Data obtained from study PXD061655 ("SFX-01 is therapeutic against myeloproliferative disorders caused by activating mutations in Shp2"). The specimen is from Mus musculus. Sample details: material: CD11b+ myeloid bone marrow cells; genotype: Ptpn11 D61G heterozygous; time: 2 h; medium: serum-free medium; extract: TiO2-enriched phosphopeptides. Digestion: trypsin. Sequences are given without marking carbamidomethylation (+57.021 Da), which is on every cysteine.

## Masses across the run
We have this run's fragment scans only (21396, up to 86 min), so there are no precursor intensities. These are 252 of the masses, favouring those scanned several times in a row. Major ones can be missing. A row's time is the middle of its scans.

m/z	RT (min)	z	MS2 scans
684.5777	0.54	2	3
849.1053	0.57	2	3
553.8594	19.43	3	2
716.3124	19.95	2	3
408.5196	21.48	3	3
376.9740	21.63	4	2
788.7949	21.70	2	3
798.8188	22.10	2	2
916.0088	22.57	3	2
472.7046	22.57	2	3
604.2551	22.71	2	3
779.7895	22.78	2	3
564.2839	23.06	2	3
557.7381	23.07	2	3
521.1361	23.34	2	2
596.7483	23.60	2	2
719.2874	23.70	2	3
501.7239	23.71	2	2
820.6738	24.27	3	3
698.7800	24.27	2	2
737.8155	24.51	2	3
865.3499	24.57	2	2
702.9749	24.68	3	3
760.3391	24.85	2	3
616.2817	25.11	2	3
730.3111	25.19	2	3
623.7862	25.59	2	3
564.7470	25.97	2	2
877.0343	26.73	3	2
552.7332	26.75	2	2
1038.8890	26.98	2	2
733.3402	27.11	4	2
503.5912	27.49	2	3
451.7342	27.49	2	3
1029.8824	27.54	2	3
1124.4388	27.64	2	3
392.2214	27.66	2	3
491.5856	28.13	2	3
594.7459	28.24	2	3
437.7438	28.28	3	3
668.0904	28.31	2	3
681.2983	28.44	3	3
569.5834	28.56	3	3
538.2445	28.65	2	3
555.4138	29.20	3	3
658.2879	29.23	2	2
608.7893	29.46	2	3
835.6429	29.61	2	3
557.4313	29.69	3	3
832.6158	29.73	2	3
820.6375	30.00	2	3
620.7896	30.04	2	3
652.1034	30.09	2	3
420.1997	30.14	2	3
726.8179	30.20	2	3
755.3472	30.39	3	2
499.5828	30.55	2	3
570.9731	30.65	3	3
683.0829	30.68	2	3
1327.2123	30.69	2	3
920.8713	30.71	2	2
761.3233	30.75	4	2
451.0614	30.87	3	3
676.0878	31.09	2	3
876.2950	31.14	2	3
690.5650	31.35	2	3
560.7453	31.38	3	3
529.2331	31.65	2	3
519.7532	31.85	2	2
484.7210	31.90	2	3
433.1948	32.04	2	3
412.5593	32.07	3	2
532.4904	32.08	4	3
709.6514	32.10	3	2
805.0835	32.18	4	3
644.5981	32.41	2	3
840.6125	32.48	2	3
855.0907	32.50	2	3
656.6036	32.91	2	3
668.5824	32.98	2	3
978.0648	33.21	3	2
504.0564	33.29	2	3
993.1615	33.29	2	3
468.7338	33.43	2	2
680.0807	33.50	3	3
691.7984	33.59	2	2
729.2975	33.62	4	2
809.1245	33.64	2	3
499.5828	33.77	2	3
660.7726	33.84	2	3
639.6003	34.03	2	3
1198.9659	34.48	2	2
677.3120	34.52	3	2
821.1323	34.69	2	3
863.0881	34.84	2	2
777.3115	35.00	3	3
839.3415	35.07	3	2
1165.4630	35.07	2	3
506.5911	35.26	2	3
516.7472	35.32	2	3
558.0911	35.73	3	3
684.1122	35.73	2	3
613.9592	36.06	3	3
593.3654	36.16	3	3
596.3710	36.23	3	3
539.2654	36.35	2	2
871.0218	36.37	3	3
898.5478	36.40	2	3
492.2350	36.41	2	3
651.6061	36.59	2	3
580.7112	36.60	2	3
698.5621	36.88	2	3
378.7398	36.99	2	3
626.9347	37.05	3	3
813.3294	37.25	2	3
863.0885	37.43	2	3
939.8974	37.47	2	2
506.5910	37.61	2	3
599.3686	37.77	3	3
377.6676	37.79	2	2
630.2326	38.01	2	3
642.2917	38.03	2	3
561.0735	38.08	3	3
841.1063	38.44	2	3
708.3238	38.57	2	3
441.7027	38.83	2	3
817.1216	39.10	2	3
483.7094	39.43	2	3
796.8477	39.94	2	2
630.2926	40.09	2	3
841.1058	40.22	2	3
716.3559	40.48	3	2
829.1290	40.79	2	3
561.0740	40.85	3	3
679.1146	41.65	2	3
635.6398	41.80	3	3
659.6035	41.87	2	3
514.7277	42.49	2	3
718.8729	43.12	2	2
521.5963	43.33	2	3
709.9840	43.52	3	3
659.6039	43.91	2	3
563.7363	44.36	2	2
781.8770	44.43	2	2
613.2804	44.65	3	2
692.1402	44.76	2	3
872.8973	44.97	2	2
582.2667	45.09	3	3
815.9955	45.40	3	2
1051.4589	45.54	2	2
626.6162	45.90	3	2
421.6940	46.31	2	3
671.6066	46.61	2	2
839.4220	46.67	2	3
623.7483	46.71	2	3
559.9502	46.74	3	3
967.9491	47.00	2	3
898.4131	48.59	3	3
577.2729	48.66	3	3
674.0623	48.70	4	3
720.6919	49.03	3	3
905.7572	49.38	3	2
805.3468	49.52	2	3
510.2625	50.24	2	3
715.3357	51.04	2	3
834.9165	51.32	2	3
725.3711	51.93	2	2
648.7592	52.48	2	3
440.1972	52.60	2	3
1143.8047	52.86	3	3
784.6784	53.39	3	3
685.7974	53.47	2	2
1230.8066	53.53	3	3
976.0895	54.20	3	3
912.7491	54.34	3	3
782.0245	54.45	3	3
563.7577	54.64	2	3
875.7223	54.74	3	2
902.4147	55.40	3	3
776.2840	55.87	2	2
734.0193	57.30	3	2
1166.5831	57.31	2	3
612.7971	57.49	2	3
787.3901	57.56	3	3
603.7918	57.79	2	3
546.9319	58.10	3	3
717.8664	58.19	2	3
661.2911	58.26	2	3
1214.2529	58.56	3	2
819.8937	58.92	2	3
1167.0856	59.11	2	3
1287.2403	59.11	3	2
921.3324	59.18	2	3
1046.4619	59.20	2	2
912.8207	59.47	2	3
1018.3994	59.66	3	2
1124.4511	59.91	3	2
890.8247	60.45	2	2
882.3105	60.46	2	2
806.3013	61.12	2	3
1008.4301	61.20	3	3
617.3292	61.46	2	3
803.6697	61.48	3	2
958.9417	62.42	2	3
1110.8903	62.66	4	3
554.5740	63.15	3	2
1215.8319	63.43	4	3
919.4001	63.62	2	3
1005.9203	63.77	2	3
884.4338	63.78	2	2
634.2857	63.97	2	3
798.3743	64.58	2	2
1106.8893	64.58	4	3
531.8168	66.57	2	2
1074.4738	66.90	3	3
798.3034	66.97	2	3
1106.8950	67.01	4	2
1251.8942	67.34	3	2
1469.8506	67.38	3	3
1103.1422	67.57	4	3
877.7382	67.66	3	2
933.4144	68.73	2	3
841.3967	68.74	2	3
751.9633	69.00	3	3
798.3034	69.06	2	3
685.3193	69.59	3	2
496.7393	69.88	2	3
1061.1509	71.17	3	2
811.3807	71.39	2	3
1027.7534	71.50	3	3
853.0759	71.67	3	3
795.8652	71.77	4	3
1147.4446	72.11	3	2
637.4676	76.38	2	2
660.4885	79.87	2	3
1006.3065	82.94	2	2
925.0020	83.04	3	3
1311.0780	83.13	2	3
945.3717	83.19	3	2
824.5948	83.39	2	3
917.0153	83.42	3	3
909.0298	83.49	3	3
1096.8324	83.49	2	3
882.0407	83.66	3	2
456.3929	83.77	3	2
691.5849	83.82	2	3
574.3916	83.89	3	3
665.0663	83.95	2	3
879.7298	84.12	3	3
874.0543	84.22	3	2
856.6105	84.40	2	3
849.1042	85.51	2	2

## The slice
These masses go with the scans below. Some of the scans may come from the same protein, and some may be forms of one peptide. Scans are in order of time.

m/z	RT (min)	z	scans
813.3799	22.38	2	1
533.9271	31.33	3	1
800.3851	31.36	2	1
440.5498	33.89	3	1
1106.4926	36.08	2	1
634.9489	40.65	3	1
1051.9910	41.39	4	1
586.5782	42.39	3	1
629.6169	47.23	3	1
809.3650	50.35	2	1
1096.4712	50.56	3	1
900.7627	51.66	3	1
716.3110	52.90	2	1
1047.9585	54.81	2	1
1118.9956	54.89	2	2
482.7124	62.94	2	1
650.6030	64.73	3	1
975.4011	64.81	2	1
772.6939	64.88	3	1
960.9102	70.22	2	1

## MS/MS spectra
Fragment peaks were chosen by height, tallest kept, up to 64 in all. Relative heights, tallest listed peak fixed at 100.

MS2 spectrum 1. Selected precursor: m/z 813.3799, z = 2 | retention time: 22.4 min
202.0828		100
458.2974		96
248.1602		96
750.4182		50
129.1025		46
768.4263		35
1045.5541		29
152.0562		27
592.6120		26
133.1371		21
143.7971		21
Proposed peptide: NSSQTGGKPGSS(ph)PITK, probability 0.80; or NSSQTGGKPGS(ph)SPITK, probability 0.10
The peaks do not settle the modification site.
Assignments (top candidate):
| m/z | ion |
|---|---|
| 248.1602 | y(2) |
| 458.2974 | y(4) |
| 202.0828 | b(2) |
| 129.1025 | y(1)-H2O |
| 768.4263 | y(8)-H3PO4 |

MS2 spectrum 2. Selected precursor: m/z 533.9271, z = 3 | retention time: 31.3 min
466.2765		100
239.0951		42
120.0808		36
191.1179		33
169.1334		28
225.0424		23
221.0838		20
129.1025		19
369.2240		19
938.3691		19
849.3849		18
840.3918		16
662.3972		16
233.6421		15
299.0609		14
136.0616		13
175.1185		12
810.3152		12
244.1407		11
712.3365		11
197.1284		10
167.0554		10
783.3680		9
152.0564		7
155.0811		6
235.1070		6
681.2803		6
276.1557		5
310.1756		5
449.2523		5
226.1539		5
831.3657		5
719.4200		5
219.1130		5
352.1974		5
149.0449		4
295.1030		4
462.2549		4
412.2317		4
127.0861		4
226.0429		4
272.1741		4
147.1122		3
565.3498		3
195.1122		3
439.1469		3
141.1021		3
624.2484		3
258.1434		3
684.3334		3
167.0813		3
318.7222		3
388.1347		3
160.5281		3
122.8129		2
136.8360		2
Proposed peptide: RSS(ph)VNGEAGPVPPPR, probability 0.90; or RS(ph)SVNGEAGPVPPPR, probability 0.10
The peaks do not settle the modification site.
Assignments (top candidate):
| m/z | ion |
|---|---|
| 175.1185 | y(1) |
| 272.1741 | y(2) |
| 369.2240 | y(3) |
| 466.2765 | y(4) |
| 233.6421 | y(4) 2+ |
| 565.3498 | y(5) |
| 662.3972 | y(6) |
| 719.4200 | y(7) |
| 244.1407 | b(2) |
| 624.2484 | b(5) |
| 810.3152 | b(7) |
| 938.3691 | b(9) |
| 352.1974 | y(3)-NH3 |
| 449.2523 | y(4)-NH3 |
| 412.2317 | b(4)-H3PO4 |
| 712.3365 | b(7)-H3PO4 |
| 783.3680 | b(8)-H3PO4 |
| 840.3918 | b(9)-H3PO4 |
| 127.0861 | int. GP-CO |
| 155.0811 | int. GP |
| 169.1334 | int. PV-CO |
| 195.1122 | int. PP |
| 197.1284 | int. PV |

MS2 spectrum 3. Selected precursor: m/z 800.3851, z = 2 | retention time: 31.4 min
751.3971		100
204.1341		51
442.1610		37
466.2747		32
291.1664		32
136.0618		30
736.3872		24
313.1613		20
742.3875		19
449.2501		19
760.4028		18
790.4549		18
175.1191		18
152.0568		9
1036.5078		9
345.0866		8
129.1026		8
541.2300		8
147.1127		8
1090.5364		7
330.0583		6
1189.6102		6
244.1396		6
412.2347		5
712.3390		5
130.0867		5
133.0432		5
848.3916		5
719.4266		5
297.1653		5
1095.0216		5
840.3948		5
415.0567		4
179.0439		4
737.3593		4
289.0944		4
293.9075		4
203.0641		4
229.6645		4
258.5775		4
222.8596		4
The same neutral mass as scan 2, at another charge and at about the same time. Recurring here: scan 2's b(2), y(1), y(4) and y(7).
Proposed peptide: RSS(ph)VNGEAGPVPPPR, probability 0.95; or RS(ph)SVNGEAGPVPPPR, probability 0.05
The peaks do not settle the modification site.
Assignments (top candidate):
| m/z | ion |
|---|---|
| 175.1191 | y(1) |
| 466.2747 | y(4) |
| 719.4266 | y(7) |
| 790.4549 | y(8) |
| 1189.6102 | y(12) |
| 244.1396 | b(2) |
| 449.2501 | y(4)-NH3 |
| 313.1613 | b(3)-H3PO4 |
| 412.2347 | b(4)-H3PO4 |
| 712.3390 | b(7)-H3PO4 |
| 840.3948 | b(9)-H3PO4 |
| 1036.5078 | b(11)-H3PO4 |
| 751.3971 | parent-H3PO4 2+ |

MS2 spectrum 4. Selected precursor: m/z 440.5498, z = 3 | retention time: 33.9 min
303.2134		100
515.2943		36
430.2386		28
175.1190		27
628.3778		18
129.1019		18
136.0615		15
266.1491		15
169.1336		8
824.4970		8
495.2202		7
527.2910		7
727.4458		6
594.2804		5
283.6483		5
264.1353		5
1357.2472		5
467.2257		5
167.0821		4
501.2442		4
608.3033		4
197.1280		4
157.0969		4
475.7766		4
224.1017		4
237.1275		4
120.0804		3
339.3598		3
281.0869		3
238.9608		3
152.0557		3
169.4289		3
Proposed peptide: VGDGS(ph)PVLPDKR, probability 0.99
Assignments:
| m/z | ion |
|---|---|
| 175.1190 | y(1) |
| 303.2134 | y(2) |
| 515.2943 | y(4) |
| 628.3778 | y(5) |
| 727.4458 | y(6) |
| 824.4970 | y(7) |
| 157.0969 | b(2) |
| 475.7766 | y(9)-H3PO4 2+ |
| 495.2202 | b(6)-H3PO4 |
| 129.1019 | a(2) |
| 169.1336 | int. PV-CO |
| 197.1280 | int. PV |

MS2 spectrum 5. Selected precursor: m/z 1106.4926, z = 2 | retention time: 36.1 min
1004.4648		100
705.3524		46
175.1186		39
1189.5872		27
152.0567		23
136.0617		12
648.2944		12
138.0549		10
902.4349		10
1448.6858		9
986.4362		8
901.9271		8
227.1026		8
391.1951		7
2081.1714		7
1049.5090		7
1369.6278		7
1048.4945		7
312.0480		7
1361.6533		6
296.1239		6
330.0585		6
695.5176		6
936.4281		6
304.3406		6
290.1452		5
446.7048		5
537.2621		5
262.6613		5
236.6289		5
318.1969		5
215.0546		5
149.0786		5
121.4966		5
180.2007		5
Proposed peptide: ELS(ph)PEQSTAGKPSDGSSALDR, probability 0.90
Assignments:
| m/z | ion |
|---|---|
| 175.1186 | y(1) |
| 290.1452 | y(2) |
| 705.3524 | y(7) |
| 1004.4648 | y(10) |
| 1189.5872 | y(12) |
| 1361.6533 | y(14) |
| 1448.6858 | y(15) |
| 901.9271 | y(18) 2+ |
| 986.4362 | y(10)-H2O |
| 936.4281 | y(19)-H3PO4 2+ |
| 227.1026 | int. PE |
| 902.4349 | y(18) 2+ 13C |

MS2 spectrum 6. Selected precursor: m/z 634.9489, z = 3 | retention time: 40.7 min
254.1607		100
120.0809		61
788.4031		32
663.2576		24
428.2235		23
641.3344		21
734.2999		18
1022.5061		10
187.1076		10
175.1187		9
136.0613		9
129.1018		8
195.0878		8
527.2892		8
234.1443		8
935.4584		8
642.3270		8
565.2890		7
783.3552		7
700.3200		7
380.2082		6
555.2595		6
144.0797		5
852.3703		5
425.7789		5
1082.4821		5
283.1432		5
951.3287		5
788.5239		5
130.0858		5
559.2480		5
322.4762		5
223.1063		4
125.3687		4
Proposed peptide: RPS(ph)QNAM(ox)SFFNVGHSK, probability 0.99
Assignments:
| m/z | ion |
|---|---|
| 234.1443 | y(2) |
| 428.2235 | y(4) |
| 527.2892 | y(5) |
| 641.3344 | y(6) |
| 788.4031 | y(7) |
| 1022.5061 | y(9) |
| 254.1607 | b(2) |
| 663.2576 | b(5) |
| 734.2999 | b(6) |
| 129.1018 | y(1)-H2O |
| 130.0858 | y(1)-NH3 |
| 565.2890 | b(5)-H3PO4 |
| 283.1432 | b(5)-H3PO4 2+ |
| 783.3552 | b(7)-H3PO4 |
| 951.3287 | b(8)-NH3 |
| 195.0878 | int. GH |
| 120.0809 | immonium F |

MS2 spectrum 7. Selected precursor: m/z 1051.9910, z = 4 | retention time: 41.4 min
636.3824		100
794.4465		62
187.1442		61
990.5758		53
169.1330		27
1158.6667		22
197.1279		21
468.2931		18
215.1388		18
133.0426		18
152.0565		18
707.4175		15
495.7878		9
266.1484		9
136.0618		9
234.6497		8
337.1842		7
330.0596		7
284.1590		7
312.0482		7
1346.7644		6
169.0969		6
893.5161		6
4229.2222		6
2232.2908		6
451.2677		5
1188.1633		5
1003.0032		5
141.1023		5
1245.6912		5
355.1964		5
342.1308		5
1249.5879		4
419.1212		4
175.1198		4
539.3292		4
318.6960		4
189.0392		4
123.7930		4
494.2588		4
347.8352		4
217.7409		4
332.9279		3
Proposed peptide: TLCEEEDEGHIRPQQAAARPSS(ph)AEDTSPAPVSAPAPPVR picked at isotope +1, probability 0.30; or TLCEEEDEGHIRPQQAAARPS(ph)SAEDTSPAPVSAPAPPVR picked at isotope +1, probability 0.30; or TLCEEEDEGHIRPQQAAARPSSAEDTS(ph)PAPVSAPAPPVR picked at isotope +1, probability 0.15; or TLCEEEDEGHIRPQQAAARPSSAEDT(ph)SPAPVSAPAPPVR picked at isotope +1, probability 0.10
The peaks do not settle the modification site.
Assignments (top candidate):
| m/z | ion |
|---|---|
| 175.1198 | y(1) |
| 468.2931 | y(4) |
| 234.6497 | y(4) 2+ |
| 539.3292 | y(5) |
| 636.3824 | y(6) |
| 318.6960 | y(6) 2+ |
| 707.4175 | y(7) |
| 794.4465 | y(8) |
| 893.5161 | y(9) |
| 990.5758 | y(10) |
| 495.7878 | y(10) 2+ |
| 1158.6667 | y(12) |
| 1245.6912 | y(13) |
| 1346.7644 | y(14) |
| 215.1388 | b(2) |
| 451.2677 | y(4)-NH3 |
| 197.1279 | b(2)-H2O |
| 187.1442 | a(2) |
| 141.1023 | int. PA-CO |
| 169.0969 | int. PA |
| 266.1484 | int. PAP |
| 284.1590 | int. PVS |
| 337.1842 | int. APAP |
| 355.1964 | int. APVS |
| 419.1212 | int. CEE |
| 133.0426 | immonium C(cam) |

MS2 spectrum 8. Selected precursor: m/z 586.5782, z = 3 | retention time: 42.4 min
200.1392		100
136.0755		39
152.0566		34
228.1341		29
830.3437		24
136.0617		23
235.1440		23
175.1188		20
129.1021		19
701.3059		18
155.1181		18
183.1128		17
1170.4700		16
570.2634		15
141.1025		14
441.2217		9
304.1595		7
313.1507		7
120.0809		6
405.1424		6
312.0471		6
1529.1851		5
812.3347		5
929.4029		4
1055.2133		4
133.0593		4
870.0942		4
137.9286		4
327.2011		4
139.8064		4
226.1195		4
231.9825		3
Proposed peptide: NIVYGS(ph)DVEMEHER, probability 0.75; or NIVY(ph)GSDVEMEHER, probability 0.25
The peaks do not settle the modification site.
Assignments (top candidate):
| m/z | ion |
|---|---|
| 175.1188 | y(1) |
| 304.1595 | y(2) |
| 441.2217 | y(3) |
| 570.2634 | y(4) |
| 701.3059 | y(5) |
| 830.3437 | y(6) |
| 929.4029 | y(7) |
| 228.1341 | b(2) |
| 327.2011 | b(3) |
| 812.3347 | y(6)-H2O |
| 1170.4700 | b(10)-H2O |
| 200.1392 | a(2) |
| 136.0755 | immonium Y |

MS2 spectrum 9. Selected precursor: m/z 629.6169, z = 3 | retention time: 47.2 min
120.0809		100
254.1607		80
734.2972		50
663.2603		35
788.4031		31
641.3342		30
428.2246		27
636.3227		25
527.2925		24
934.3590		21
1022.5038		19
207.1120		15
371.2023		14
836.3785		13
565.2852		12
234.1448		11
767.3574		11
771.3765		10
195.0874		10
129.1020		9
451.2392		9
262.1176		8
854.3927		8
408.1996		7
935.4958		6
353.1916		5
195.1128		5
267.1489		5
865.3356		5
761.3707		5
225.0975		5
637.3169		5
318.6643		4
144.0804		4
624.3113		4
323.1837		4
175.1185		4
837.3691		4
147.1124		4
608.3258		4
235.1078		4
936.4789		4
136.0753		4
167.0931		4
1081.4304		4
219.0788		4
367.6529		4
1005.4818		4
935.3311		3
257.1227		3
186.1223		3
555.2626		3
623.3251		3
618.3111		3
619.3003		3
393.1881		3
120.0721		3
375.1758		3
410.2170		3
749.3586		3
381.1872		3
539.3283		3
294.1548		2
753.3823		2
Compared with scan 6, the neutral mass is about 16.00 Da lighter. The peaks in common include scan 6's b(5), b(6), y(2), y(4), y(5), y(6), y(7) and y(9).
Proposed peptide: RPS(ph)QNAMSFFNVGHSK, probability 0.99
Assignments:
| m/z | ion |
|---|---|
| 147.1124 | y(1) |
| 234.1448 | y(2) |
| 371.2023 | y(3) |
| 428.2246 | y(4) |
| 527.2925 | y(5) |
| 641.3342 | y(6) |
| 788.4031 | y(7) |
| 1022.5038 | y(9) |
| 254.1607 | b(2) |
| 663.2603 | b(5) |
| 734.2972 | b(6) |
| 367.6529 | b(6) 2+ |
| 865.3356 | b(7) |
| 129.1020 | y(1)-H2O |
| 353.1916 | y(3)-H2O |
| 410.2170 | y(4)-H2O |
| 623.3251 | y(6)-H2O |
| 624.3113 | y(6)-NH3 |
| 771.3765 | y(7)-NH3 |
| 1005.4818 | y(9)-NH3 |
| 323.1837 | b(3)-H3PO4 |
| 451.2392 | b(4)-H3PO4 |
| 565.2852 | b(5)-H3PO4 |
| 636.3227 | b(6)-H3PO4 |
| 318.6643 | b(6)-H3PO4 2+ |
| 767.3574 | b(7)-H3PO4 |
| 854.3927 | b(8)-H3PO4 |
| 934.3590 | b(8)-H2O |
| 1081.4304 | b(9)-H2O |
| 167.0931 | int. GH-CO |
| 195.0874 | int. GH |
| 207.1120 | int. SF-CO |
| 219.0788 | int. MS |
| 225.0975 | int. HS |
| 235.1078 | int. SF |
| 262.1176 | int. FN |
| 294.1548 | int. VGH |
| 381.1872 | int. VGHS |
| 408.1996 | int. NVGH |
| 120.0809 | immonium F |

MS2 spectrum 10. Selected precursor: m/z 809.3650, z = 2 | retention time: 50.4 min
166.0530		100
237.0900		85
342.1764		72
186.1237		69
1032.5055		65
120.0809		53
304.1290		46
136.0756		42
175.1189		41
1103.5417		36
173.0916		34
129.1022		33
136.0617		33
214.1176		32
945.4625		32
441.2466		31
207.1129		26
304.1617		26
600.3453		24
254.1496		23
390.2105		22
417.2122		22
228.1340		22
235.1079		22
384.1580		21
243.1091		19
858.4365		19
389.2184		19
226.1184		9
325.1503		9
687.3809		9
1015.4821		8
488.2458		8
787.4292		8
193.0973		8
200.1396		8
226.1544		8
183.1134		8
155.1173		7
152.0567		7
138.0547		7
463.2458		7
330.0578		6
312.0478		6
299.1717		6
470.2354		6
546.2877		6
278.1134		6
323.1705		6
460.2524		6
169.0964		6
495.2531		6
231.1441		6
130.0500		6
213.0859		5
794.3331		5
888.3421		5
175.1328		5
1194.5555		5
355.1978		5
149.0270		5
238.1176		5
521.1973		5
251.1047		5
Proposed peptide: SFS(ph)LASSGNSPISQR, probability 0.95
Assignments:
| m/z | ion |
|---|---|
| 175.1189 | y(1) |
| 390.2105 | y(3) |
| 600.3453 | y(5) |
| 687.3809 | y(6) |
| 858.4365 | y(8) |
| 945.4625 | y(9) |
| 1032.5055 | y(10) |
| 1103.5417 | y(11) |
| 235.1079 | b(2) |
| 1015.4821 | y(10)-NH3 |
| 304.1290 | b(3)-H3PO4 |
| 417.2122 | b(4)-H3PO4 |
| 488.2458 | b(5)-H3PO4 |
| 207.1129 | a(2) |
| 120.0809 | immonium F |

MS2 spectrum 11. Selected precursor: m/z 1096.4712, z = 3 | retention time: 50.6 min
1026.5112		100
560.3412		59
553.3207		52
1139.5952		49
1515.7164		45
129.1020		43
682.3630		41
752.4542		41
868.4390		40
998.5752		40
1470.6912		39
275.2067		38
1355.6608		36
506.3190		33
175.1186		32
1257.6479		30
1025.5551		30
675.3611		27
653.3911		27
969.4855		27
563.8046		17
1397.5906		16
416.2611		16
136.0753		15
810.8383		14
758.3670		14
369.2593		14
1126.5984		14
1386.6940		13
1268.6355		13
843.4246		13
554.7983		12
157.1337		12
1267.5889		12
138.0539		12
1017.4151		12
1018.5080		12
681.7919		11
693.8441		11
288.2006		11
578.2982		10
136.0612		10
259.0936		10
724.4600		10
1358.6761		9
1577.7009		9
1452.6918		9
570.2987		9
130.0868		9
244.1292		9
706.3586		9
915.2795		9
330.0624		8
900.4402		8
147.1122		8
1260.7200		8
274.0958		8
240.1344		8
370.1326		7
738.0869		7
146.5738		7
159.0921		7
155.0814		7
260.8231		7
Proposed peptide: ALQQHQHGYDS(ph)DEEVDSELGTWEHQLR, probability 0.99
Assignments:
| m/z | ion |
|---|---|
| 175.1186 | y(1) |
| 288.2006 | y(2) |
| 416.2611 | y(3) |
| 553.3207 | y(4) |
| 682.3630 | y(5) |
| 868.4390 | y(6) |
| 969.4855 | y(7) |
| 1026.5112 | y(8) |
| 1139.5952 | y(9) |
| 570.2987 | y(9) 2+ |
| 1268.6355 | y(10) |
| 1355.6608 | y(11) |
| 1470.6912 | y(12) |
| 578.2982 | b(5) |
| 706.3586 | b(6) |
| 843.4246 | b(7) |
| 900.4402 | b(8) |
| 1452.6918 | y(12)-H2O |
| 681.7919 | b(12)-H3PO4 2+ |
| 810.8383 | b(14)-H3PO4 2+ |
| 157.1337 | a(2) |
| 259.0936 | int. EE |
| 136.0753 | immonium Y |
| 159.0921 | immonium W |

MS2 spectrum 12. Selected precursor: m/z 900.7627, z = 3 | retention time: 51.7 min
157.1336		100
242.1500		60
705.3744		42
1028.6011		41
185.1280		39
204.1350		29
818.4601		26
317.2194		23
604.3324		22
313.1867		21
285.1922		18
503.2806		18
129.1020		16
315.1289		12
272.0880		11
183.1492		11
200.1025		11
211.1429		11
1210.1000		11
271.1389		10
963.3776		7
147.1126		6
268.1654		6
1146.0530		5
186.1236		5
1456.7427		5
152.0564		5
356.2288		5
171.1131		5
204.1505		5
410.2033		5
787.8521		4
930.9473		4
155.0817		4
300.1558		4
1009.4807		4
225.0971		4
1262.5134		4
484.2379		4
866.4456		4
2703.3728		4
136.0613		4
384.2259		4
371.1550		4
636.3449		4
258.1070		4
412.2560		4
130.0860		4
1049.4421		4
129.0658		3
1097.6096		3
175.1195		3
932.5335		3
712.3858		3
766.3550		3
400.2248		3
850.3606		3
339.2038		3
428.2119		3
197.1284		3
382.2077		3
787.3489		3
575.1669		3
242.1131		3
Proposed peptide: ALGAADLMEHHSGSQS(ph)PLLTTGELGK, probability 0.85; or ALGAADLMEHHSGS(ph)QSPLLTTGELGK, probability 0.10
The peaks do not settle the modification site.
Assignments (top candidate):
| m/z | ion |
|---|---|
| 147.1126 | y(1) |
| 204.1350 | y(2) |
| 317.2194 | y(3) |
| 503.2806 | y(5) |
| 604.3324 | y(6) |
| 705.3744 | y(7) |
| 818.4601 | y(8) |
| 1028.6011 | y(10) |
| 185.1280 | b(2) |
| 242.1500 | b(3) |
| 313.1867 | b(4) |
| 384.2259 | b(5) |
| 1009.4807 | b(10) |
| 129.1020 | y(1)-H2O |
| 130.0860 | y(1)-NH3 |
| 186.1236 | y(2)-H2O |
| 1097.6096 | y(11)-H3PO4 |
| 1456.7427 | y(15)-H3PO4 |
| 787.8521 | b(16)-H3PO4 2+ |
| 157.1336 | a(2) |
| 285.1922 | a(4) |
| 356.2288 | a(5) |
| 129.0658 | int. GA |
| 171.1131 | int. LG |
| 183.1492 | int. PL-CO |
| 200.1025 | int. GAA |
| 211.1429 | int. PL |
| 225.0971 | int. HS |
| 258.1070 | int. AAD |
| 300.1558 | int. ADL |
| 315.1289 | int. GAAD |

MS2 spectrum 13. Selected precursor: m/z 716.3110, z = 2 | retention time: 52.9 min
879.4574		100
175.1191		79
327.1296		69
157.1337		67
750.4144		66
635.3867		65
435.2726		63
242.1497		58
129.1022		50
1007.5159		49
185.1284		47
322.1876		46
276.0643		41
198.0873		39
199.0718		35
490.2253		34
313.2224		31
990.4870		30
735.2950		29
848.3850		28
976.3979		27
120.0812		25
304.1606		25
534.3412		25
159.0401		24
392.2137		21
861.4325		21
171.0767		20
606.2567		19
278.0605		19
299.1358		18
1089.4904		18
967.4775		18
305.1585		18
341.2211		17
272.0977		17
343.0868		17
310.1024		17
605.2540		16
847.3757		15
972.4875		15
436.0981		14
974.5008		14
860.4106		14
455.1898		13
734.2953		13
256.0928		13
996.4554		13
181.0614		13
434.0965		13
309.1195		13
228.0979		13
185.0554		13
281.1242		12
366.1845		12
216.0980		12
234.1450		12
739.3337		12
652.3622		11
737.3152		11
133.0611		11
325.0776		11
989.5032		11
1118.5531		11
Proposed peptide: AGS(ph)EQEDTVLFR, probability 0.99
Assignments:
| m/z | ion |
|---|---|
| 175.1191 | y(1) |
| 322.1876 | y(2) |
| 435.2726 | y(3) |
| 534.3412 | y(4) |
| 635.3867 | y(5) |
| 750.4144 | y(6) |
| 879.4574 | y(7) |
| 1007.5159 | y(8) |
| 305.1585 | y(2)-NH3 |
| 989.5032 | y(8)-H2O |
| 990.4870 | y(8)-NH3 |
| 1118.5531 | y(9)-H2O |
| 198.0873 | b(3)-H3PO4 |
| 327.1296 | b(4)-H3PO4 |
| 455.1898 | b(5)-H3PO4 |
| 120.0812 | immonium F |

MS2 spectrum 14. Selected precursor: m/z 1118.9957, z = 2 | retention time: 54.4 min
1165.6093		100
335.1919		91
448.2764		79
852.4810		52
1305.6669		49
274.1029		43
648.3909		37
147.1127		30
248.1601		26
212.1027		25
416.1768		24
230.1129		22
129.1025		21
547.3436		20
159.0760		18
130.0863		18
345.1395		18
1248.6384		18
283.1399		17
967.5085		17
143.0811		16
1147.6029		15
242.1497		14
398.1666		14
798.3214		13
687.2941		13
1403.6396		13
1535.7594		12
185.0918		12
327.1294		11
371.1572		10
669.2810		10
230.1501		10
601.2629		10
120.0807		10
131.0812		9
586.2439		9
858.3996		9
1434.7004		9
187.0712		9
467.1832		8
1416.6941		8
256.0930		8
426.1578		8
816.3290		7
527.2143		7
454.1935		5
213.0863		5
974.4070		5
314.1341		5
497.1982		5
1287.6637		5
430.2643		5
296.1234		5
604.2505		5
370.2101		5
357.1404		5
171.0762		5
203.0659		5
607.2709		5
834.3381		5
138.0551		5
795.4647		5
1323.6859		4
Proposed peptide: AASADSTTEGT(ph)PTDGFTVLSTK, probability 0.99
Assignments:
| m/z | ion |
|---|---|
| 147.1127 | y(1) |
| 248.1601 | y(2) |
| 335.1919 | y(3) |
| 448.2764 | y(4) |
| 547.3436 | y(5) |
| 648.3909 | y(6) |
| 795.4647 | y(7) |
| 852.4810 | y(8) |
| 967.5085 | y(9) |
| 1165.6093 | y(11) |
| 1403.6396 | y(13) |
| 143.0811 | b(2) |
| 230.1129 | b(3) |
| 416.1768 | b(5) |
| 604.2505 | b(7) |
| 834.3381 | b(9) |
| 129.1025 | y(1)-H2O |
| 130.0863 | y(1)-NH3 |
| 230.1501 | y(2)-H2O |
| 430.2643 | y(4)-H2O |
| 1147.6029 | y(11)-H2O |
| 1248.6384 | y(12)-H3PO4 |
| 1305.6669 | y(13)-H3PO4 |
| 1434.7004 | y(14)-H3PO4 |
| 1535.7594 | y(15)-H3PO4 |
| 212.1027 | b(3)-H2O |
| 283.1399 | b(4)-H2O |
| 398.1666 | b(5)-H2O |
| 586.2439 | b(7)-H2O |
| 687.2941 | b(8)-H2O |
| 816.3290 | b(9)-H2O |
| 974.4070 | b(11)-H3PO4 |
| 131.0812 | int. AS-CO |
| 159.0760 | int. AS |
| 187.0712 | int. AD |
| 203.0659 | int. DS |
| 256.0930 | int. SAD-H2O |
| 274.1029 | int. SAD |
| 296.1234 | int. PTD-H2O |
| 314.1341 | int. PTD |
| 345.1395 | int. ASAD |
| 371.1572 | int. PTDG |
| 120.0807 | immonium F |

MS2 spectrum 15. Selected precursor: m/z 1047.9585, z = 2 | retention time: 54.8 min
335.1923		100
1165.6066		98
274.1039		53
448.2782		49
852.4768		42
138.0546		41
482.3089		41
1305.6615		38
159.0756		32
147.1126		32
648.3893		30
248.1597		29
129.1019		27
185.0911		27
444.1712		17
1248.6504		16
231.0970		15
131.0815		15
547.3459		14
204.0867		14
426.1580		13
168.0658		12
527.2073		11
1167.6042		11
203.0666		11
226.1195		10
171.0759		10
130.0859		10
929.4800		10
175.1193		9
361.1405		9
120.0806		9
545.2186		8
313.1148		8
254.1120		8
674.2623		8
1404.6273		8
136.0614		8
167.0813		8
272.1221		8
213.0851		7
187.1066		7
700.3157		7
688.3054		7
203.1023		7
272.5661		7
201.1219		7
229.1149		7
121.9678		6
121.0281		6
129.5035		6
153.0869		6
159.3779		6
Compared with scan 14, the neutral mass is about 142.07 Da lighter. Recurring here: scan 14's y(1), y(2), y(3), y(4), y(5), y(6), y(8) and y(11). Moved by the same mass: scan 14's b(5) to 274.1039 (b(3) here).
Proposed peptide: SADSTTEGT(ph)PTDGFTVLSTK, probability 0.99
Assignments:
| m/z | ion |
|---|---|
| 147.1126 | y(1) |
| 248.1597 | y(2) |
| 335.1923 | y(3) |
| 448.2782 | y(4) |
| 547.3459 | y(5) |
| 648.3893 | y(6) |
| 852.4768 | y(8) |
| 1165.6066 | y(11) |
| 159.0756 | b(2) |
| 274.1039 | b(3) |
| 361.1405 | b(4) |
| 129.1019 | y(1)-H2O |
| 130.0859 | y(1)-NH3 |
| 1248.6504 | y(12)-H3PO4 |
| 1305.6615 | y(13)-H3PO4 |
| 444.1712 | b(5)-H2O |
| 545.2186 | b(6)-H2O |
| 674.2623 | b(7)-H2O |
| 131.0815 | a(2) |
| 185.0911 | int. TT-H2O |
| 201.1219 | int. TV |
| 203.0666 | int. DS |
| 203.1023 | int. TT |
| 213.0851 | int. TE-H2O |
| 231.0970 | int. TE |
| 120.0806 | immonium F |

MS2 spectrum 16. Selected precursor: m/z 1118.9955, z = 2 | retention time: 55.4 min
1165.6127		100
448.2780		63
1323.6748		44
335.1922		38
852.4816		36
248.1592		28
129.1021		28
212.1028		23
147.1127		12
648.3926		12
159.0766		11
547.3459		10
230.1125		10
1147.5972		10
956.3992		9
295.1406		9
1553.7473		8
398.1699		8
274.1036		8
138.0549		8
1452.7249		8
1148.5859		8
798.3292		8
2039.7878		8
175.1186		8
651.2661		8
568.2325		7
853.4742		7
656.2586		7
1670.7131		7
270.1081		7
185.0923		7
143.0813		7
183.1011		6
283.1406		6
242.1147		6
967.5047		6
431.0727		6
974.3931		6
Proposed peptide: AASADS(ph)TTEGTPTDGFTVLSTK, probability 0.50; or AAS(ph)ADSTTEGTPTDGFTVLSTK, probability 0.25; or AASADST(ph)TEGTPTDGFTVLSTK, probability 0.20
The peaks do not settle the modification site.
Assignments (top candidate):
| m/z | ion |
|---|---|
| 147.1127 | y(1) |
| 248.1592 | y(2) |
| 335.1922 | y(3) |
| 448.2780 | y(4) |
| 547.3459 | y(5) |
| 648.3926 | y(6) |
| 852.4816 | y(8) |
| 967.5047 | y(9) |
| 1165.6127 | y(11) |
| 1323.6748 | y(13) |
| 1452.7249 | y(14) |
| 1553.7473 | y(15) |
| 143.0813 | b(2) |
| 230.1125 | b(3) |
| 129.1021 | y(1)-H2O |
| 1147.5972 | y(11)-H2O |
| 1148.5859 | y(11)-NH3 |
| 212.1028 | b(3)-H2O |
| 283.1406 | b(4)-H2O |
| 398.1699 | b(5)-H2O |
| 974.3931 | b(11)-H3PO4 |
| 159.0766 | int. AS |
| 274.1036 | int. SAD |

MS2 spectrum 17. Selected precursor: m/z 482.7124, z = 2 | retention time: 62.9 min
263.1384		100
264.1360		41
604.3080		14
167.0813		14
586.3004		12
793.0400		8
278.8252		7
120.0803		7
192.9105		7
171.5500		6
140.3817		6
Proposed peptide: VYYS(ph)AGPK, probability 0.60
Assignments:
| m/z | ion |
|---|---|
| 263.1384 | b(2) |
| 604.3080 | y(6)-H3PO4 |

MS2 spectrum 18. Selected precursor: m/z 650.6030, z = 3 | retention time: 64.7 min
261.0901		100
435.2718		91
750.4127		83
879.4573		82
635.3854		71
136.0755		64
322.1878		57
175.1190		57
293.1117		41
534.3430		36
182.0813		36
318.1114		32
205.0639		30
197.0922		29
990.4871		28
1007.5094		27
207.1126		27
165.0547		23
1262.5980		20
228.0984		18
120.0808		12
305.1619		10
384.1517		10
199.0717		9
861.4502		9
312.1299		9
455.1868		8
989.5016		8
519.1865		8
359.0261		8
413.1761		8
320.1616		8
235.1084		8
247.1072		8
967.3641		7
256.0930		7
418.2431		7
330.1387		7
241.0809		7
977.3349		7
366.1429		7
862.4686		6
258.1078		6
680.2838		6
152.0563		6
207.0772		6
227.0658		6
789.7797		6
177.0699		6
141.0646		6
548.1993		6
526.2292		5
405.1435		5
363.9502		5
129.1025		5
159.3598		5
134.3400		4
Compared with scan 13, the neutral mass is about 518.18 Da heavier. Recurring here: scan 13's y(1), y(2), y(3), y(4), y(5), y(6), y(7) and y(8).
Proposed peptide: (ac)-AM(ox)GSGGAGS(ph)EQEDTVLFR, probability 0.98
Assignments:
| m/z | ion |
|---|---|
| 175.1190 | y(1) |
| 322.1878 | y(2) |
| 435.2718 | y(3) |
| 534.3430 | y(4) |
| 635.3854 | y(5) |
| 750.4127 | y(6) |
| 879.4573 | y(7) |
| 1007.5094 | y(8) |
| 261.0901 | b(2) |
| 318.1114 | b(3) |
| 405.1435 | b(4) |
| 519.1865 | b(6) |
| 305.1619 | y(2)-NH3 |
| 418.2431 | y(3)-NH3 |
| 861.4502 | y(7)-H2O |
| 989.5016 | y(8)-H2O |
| 990.4871 | y(8)-NH3 |
| 1262.5980 | y(11)-H3PO4 |
| 197.0922 | b(2)-CH4SO |
| 455.1868 | b(6)-CH4SO |
| 526.2292 | b(7)-CH4SO |
| 177.0699 | int. M(ox)G-CO |
| 205.0639 | int. M(ox)G |
| 258.1078 | int. EQ |
| 120.0808 | immonium F |

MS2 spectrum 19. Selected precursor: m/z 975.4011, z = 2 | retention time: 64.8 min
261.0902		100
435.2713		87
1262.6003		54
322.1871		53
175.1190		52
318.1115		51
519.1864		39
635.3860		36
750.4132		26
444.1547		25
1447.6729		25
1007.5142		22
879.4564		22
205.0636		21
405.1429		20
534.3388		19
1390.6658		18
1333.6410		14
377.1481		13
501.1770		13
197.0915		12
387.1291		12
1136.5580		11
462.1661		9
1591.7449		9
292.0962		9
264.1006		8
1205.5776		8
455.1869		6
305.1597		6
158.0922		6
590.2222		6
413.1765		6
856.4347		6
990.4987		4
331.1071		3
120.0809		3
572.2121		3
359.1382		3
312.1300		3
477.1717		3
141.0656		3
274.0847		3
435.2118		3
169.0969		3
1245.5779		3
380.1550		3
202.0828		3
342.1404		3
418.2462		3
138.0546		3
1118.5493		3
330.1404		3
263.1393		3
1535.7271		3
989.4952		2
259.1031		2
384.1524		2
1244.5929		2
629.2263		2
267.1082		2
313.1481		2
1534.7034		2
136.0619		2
The same neutral mass as scan 18, at another charge and at about the same time. Shared peaks include that scan's y(1), y(2), y(3), y(4), y(5), y(6), y(7) and y(8).
Proposed peptide: (ac)-AM(ox)GSGGAGS(ph)EQEDTVLFR, probability 0.99
Assignments:
| m/z | ion |
|---|---|
| 175.1190 | y(1) |
| 322.1871 | y(2) |
| 435.2713 | y(3) |
| 534.3388 | y(4) |
| 635.3860 | y(5) |
| 750.4132 | y(6) |
| 879.4564 | y(7) |
| 1007.5142 | y(8) |
| 1136.5580 | y(9) |
| 261.0902 | b(2) |
| 318.1115 | b(3) |
| 405.1429 | b(4) |
| 462.1661 | b(5) |
| 519.1864 | b(6) |
| 590.2222 | b(7) |
| 158.0922 | y(1)-NH3 |
| 305.1597 | y(2)-NH3 |
| 418.2462 | y(3)-NH3 |
| 989.4952 | y(8)-H2O |
| 1118.5493 | y(9)-H2O |
| 1205.5776 | y(10)-H3PO4 |
| 1262.6003 | y(11)-H3PO4 |
| 1333.6410 | y(12)-H3PO4 |
| 1390.6658 | y(13)-H3PO4 |
| 1447.6729 | y(14)-H3PO4 |
| 1534.7034 | y(15)-H3PO4 |
| 1591.7449 | y(16)-H3PO4 |
| 197.0915 | b(2)-CH4SO |
| 387.1291 | b(4)-H2O |
| 444.1547 | b(5)-H2O |
| 455.1869 | b(6)-CH4SO |
| 501.1770 | b(6)-H2O |
| 572.2121 | b(7)-H2O |
| 377.1481 | a(4) |
| 202.0828 | int. GSG |
| 205.0636 | int. M(ox)G |
| 259.1031 | int. GSGG |
| 274.0847 | int. M(ox)GS-H2O |
| 292.0962 | int. M(ox)GS |
| 120.0809 | immonium F |

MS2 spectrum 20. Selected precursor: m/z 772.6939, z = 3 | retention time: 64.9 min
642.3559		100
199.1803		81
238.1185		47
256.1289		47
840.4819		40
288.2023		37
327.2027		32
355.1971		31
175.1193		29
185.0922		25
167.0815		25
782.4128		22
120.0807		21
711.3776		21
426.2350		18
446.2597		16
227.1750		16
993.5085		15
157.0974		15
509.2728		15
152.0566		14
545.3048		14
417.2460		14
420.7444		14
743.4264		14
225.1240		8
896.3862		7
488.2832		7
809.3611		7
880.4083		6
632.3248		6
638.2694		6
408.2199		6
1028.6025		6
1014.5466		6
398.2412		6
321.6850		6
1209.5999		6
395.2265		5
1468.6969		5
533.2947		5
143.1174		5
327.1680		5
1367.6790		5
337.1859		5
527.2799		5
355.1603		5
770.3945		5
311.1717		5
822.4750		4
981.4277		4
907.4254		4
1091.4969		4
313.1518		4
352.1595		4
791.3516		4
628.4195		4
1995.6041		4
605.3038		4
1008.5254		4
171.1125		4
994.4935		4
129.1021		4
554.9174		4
Proposed peptide: LIPSAVATGTFS(ph)PNAS(ph)PGAEIR, probability 0.80
Assignments:
| m/z | ion |
|---|---|
| 175.1193 | y(1) |
| 288.2023 | y(2) |
| 417.2460 | y(3) |
| 488.2832 | y(4) |
| 545.3048 | y(5) |
| 642.3559 | y(6) |
| 321.6850 | y(6) 2+ |
| 809.3611 | y(7) |
| 880.4083 | y(8) |
| 1091.4969 | y(10) |
| 227.1750 | b(2) |
| 711.3776 | y(7)-H3PO4 |
| 791.3516 | y(7)-H2O |
| 782.4128 | y(8)-H3PO4 |
| 993.5085 | y(10)-H3PO4 |
| 199.1803 | a(2) |
| 143.1174 | int. AV-CO |
| 157.0974 | int. PS-CO |
| 167.0815 | int. PS-H2O |
| 171.1125 | int. AV |
| 185.0922 | int. PS |
| 238.1185 | int. PSA-H2O |
| 256.1289 | int. PSA |
| 355.1603 | int. PGAE |
| 355.1971 | int. PSAV |
| 426.2350 | int. PSAVA |
| 527.2799 | int. PSAVAT |
| 120.0807 | immonium F |

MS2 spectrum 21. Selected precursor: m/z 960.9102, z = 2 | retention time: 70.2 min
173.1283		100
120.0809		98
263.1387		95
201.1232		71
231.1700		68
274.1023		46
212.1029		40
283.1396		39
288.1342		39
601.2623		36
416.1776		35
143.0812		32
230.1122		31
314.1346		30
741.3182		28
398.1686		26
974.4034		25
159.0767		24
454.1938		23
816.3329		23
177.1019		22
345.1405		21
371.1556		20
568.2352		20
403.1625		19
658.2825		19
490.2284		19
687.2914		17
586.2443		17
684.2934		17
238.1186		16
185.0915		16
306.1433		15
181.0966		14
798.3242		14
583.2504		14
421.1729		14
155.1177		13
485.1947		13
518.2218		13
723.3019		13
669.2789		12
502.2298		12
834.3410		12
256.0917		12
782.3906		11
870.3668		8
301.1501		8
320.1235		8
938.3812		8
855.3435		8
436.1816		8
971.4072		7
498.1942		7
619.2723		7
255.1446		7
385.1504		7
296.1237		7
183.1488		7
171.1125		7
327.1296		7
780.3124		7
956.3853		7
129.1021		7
Compared with scan 14, this peptide measures about 316.17 Da lighter. The peaks in common include that scan's b(2), b(3), b(5) and b(9). Moved by the same mass: scan 14's y(5) to 231.1700 (y(2) here).
Proposed peptide: AASADSTTEGT(ph)PTDGFTVL, probability 0.80; or AASADSTTEGTPT(ph)DGFTVL, probability 0.05
The peaks do not settle the modification site.
Assignments (top candidate):
| m/z | ion |
|---|---|
| 231.1700 | y(2) |
| 143.0812 | b(2) |
| 230.1122 | b(3) |
| 301.1501 | b(4) |
| 416.1776 | b(5) |
| 834.3410 | b(9) |
| 212.1029 | b(3)-H2O |
| 283.1396 | b(4)-H2O |
| 398.1686 | b(5)-H2O |
| 485.1947 | b(6)-H2O |
| 586.2443 | b(7)-H2O |
| 687.2914 | b(8)-H2O |
| 816.3329 | b(9)-H2O |
| 974.4034 | b(11)-H3PO4 |
| 256.0917 | int. SAD-H2O |
| 274.1023 | int. SAD |
| 288.1342 | int. GFT-H2O |
| 296.1237 | int. PTD-H2O |
| 306.1433 | int. GFT |
| 314.1346 | int. PTD |
| 320.1235 | int. DGF |
| 345.1405 | int. ASAD |
| 371.1556 | int. PTDG |
| 421.1729 | int. TDGF |
| 518.2218 | int. PTDGF |
| 619.2723 | int. PTDGFT |
| 120.0809 | immonium F |

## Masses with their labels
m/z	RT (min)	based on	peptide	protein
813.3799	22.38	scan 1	NSSQTGGKPGSS(ph)PITK (site uncertain)	Med1
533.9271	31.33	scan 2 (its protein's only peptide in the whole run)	RSS(ph)VNGEAGPVPPPR (site uncertain)	Ehbp1l1 (rests on one peptide)
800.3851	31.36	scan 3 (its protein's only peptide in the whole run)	RSS(ph)VNGEAGPVPPPR (site uncertain)	Ehbp1l1 (rests on one peptide)
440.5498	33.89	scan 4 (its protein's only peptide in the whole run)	VGDGS(ph)PVLPDKR	Arl6ip6 (rests on one peptide)
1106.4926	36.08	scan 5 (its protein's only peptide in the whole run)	ELS(ph)PEQSTAGKPSDGSSALDR	Gnl3 (rests on one peptide)
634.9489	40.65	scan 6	RPS(ph)QNAM(ox)SFFNVGHSK	Osbpl11
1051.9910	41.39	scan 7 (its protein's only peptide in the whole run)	TLCEEEDEGHIRPQQAAARPSS(ph)AEDTSPAPVSAPAPPVR picked at isotope +1 (site uncertain)	Ehbp1l1 (rests on one peptide)
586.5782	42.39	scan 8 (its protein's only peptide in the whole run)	NIVYGS(ph)DVEMEHER (site uncertain)	Il36g (rests on one peptide)
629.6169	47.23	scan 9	RPS(ph)QNAMSFFNVGHSK	Osbpl11
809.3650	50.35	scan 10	SFS(ph)LASSGNSPISQR	Osbpl11
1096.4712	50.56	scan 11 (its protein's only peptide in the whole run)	ALQQHQHGYDS(ph)DEEVDSELGTWEHQLR	Sugp1 (rests on one peptide)
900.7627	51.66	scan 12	ALGAADLMEHHSGSQS(ph)PLLTTGELGK (site uncertain)	Med1
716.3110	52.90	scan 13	AGS(ph)EQEDTVLFR	Smn1
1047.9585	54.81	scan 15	SADSTTEGT(ph)PTDGFTVLSTK	Macroh2a1
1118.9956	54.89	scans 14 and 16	AASADSTTEGT(ph)PTDGFTVLSTK	Macroh2a1
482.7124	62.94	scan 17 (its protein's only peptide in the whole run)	VYYS(ph)AGPK (uncertain)	Sco2, if the peptide is right (rests on one peptide)
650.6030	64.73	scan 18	(ac)-AM(ox)GSGGAGS(ph)EQEDTVLFR	Smn1
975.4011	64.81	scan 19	(ac)-AM(ox)GSGGAGS(ph)EQEDTVLFR	Smn1
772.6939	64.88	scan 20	LIPSAVATGTFS(ph)PNAS(ph)PGAEIR (uncertain)	Pkn1, if the peptide is right
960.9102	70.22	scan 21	AASADSTTEGT(ph)PTDGFTVL (site uncertain)	Macroh2a1

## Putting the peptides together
- Scans 1 and 12: 2 peptides of Mediator of RNA polymerase II transcription subunit 1 (Med1, Q925J9). These scans cover residues 940-965 and 1147-1162 of its 1575 residues.
- Scans 2, 3 and 7: 2 peptides of EH domain-binding protein 1-like protein 1 (Ehbp1l1, Q99MS7). These scans cover residues 219-257 and 1442-1456 of its 1716 residues.
- Scans 6, 9 and 10: 2 peptides of Oxysterol-binding protein-related protein 11 (Osbpl11, Q8CI95). These scans cover residues 177-207 of its 751 residues.
- Scans 13, 18 and 19: 2 peptides of Survival motor neuron protein (Smn1, P97801). These scans cover residues 2-19 of its 288 residues.
- Scans 14, 15, 16 and 21: 3 peptides of Core histone macro-H2A.1 (Macroh2a1, Q9QZQ8). These scans cover residues 168-189 of its 369 residues.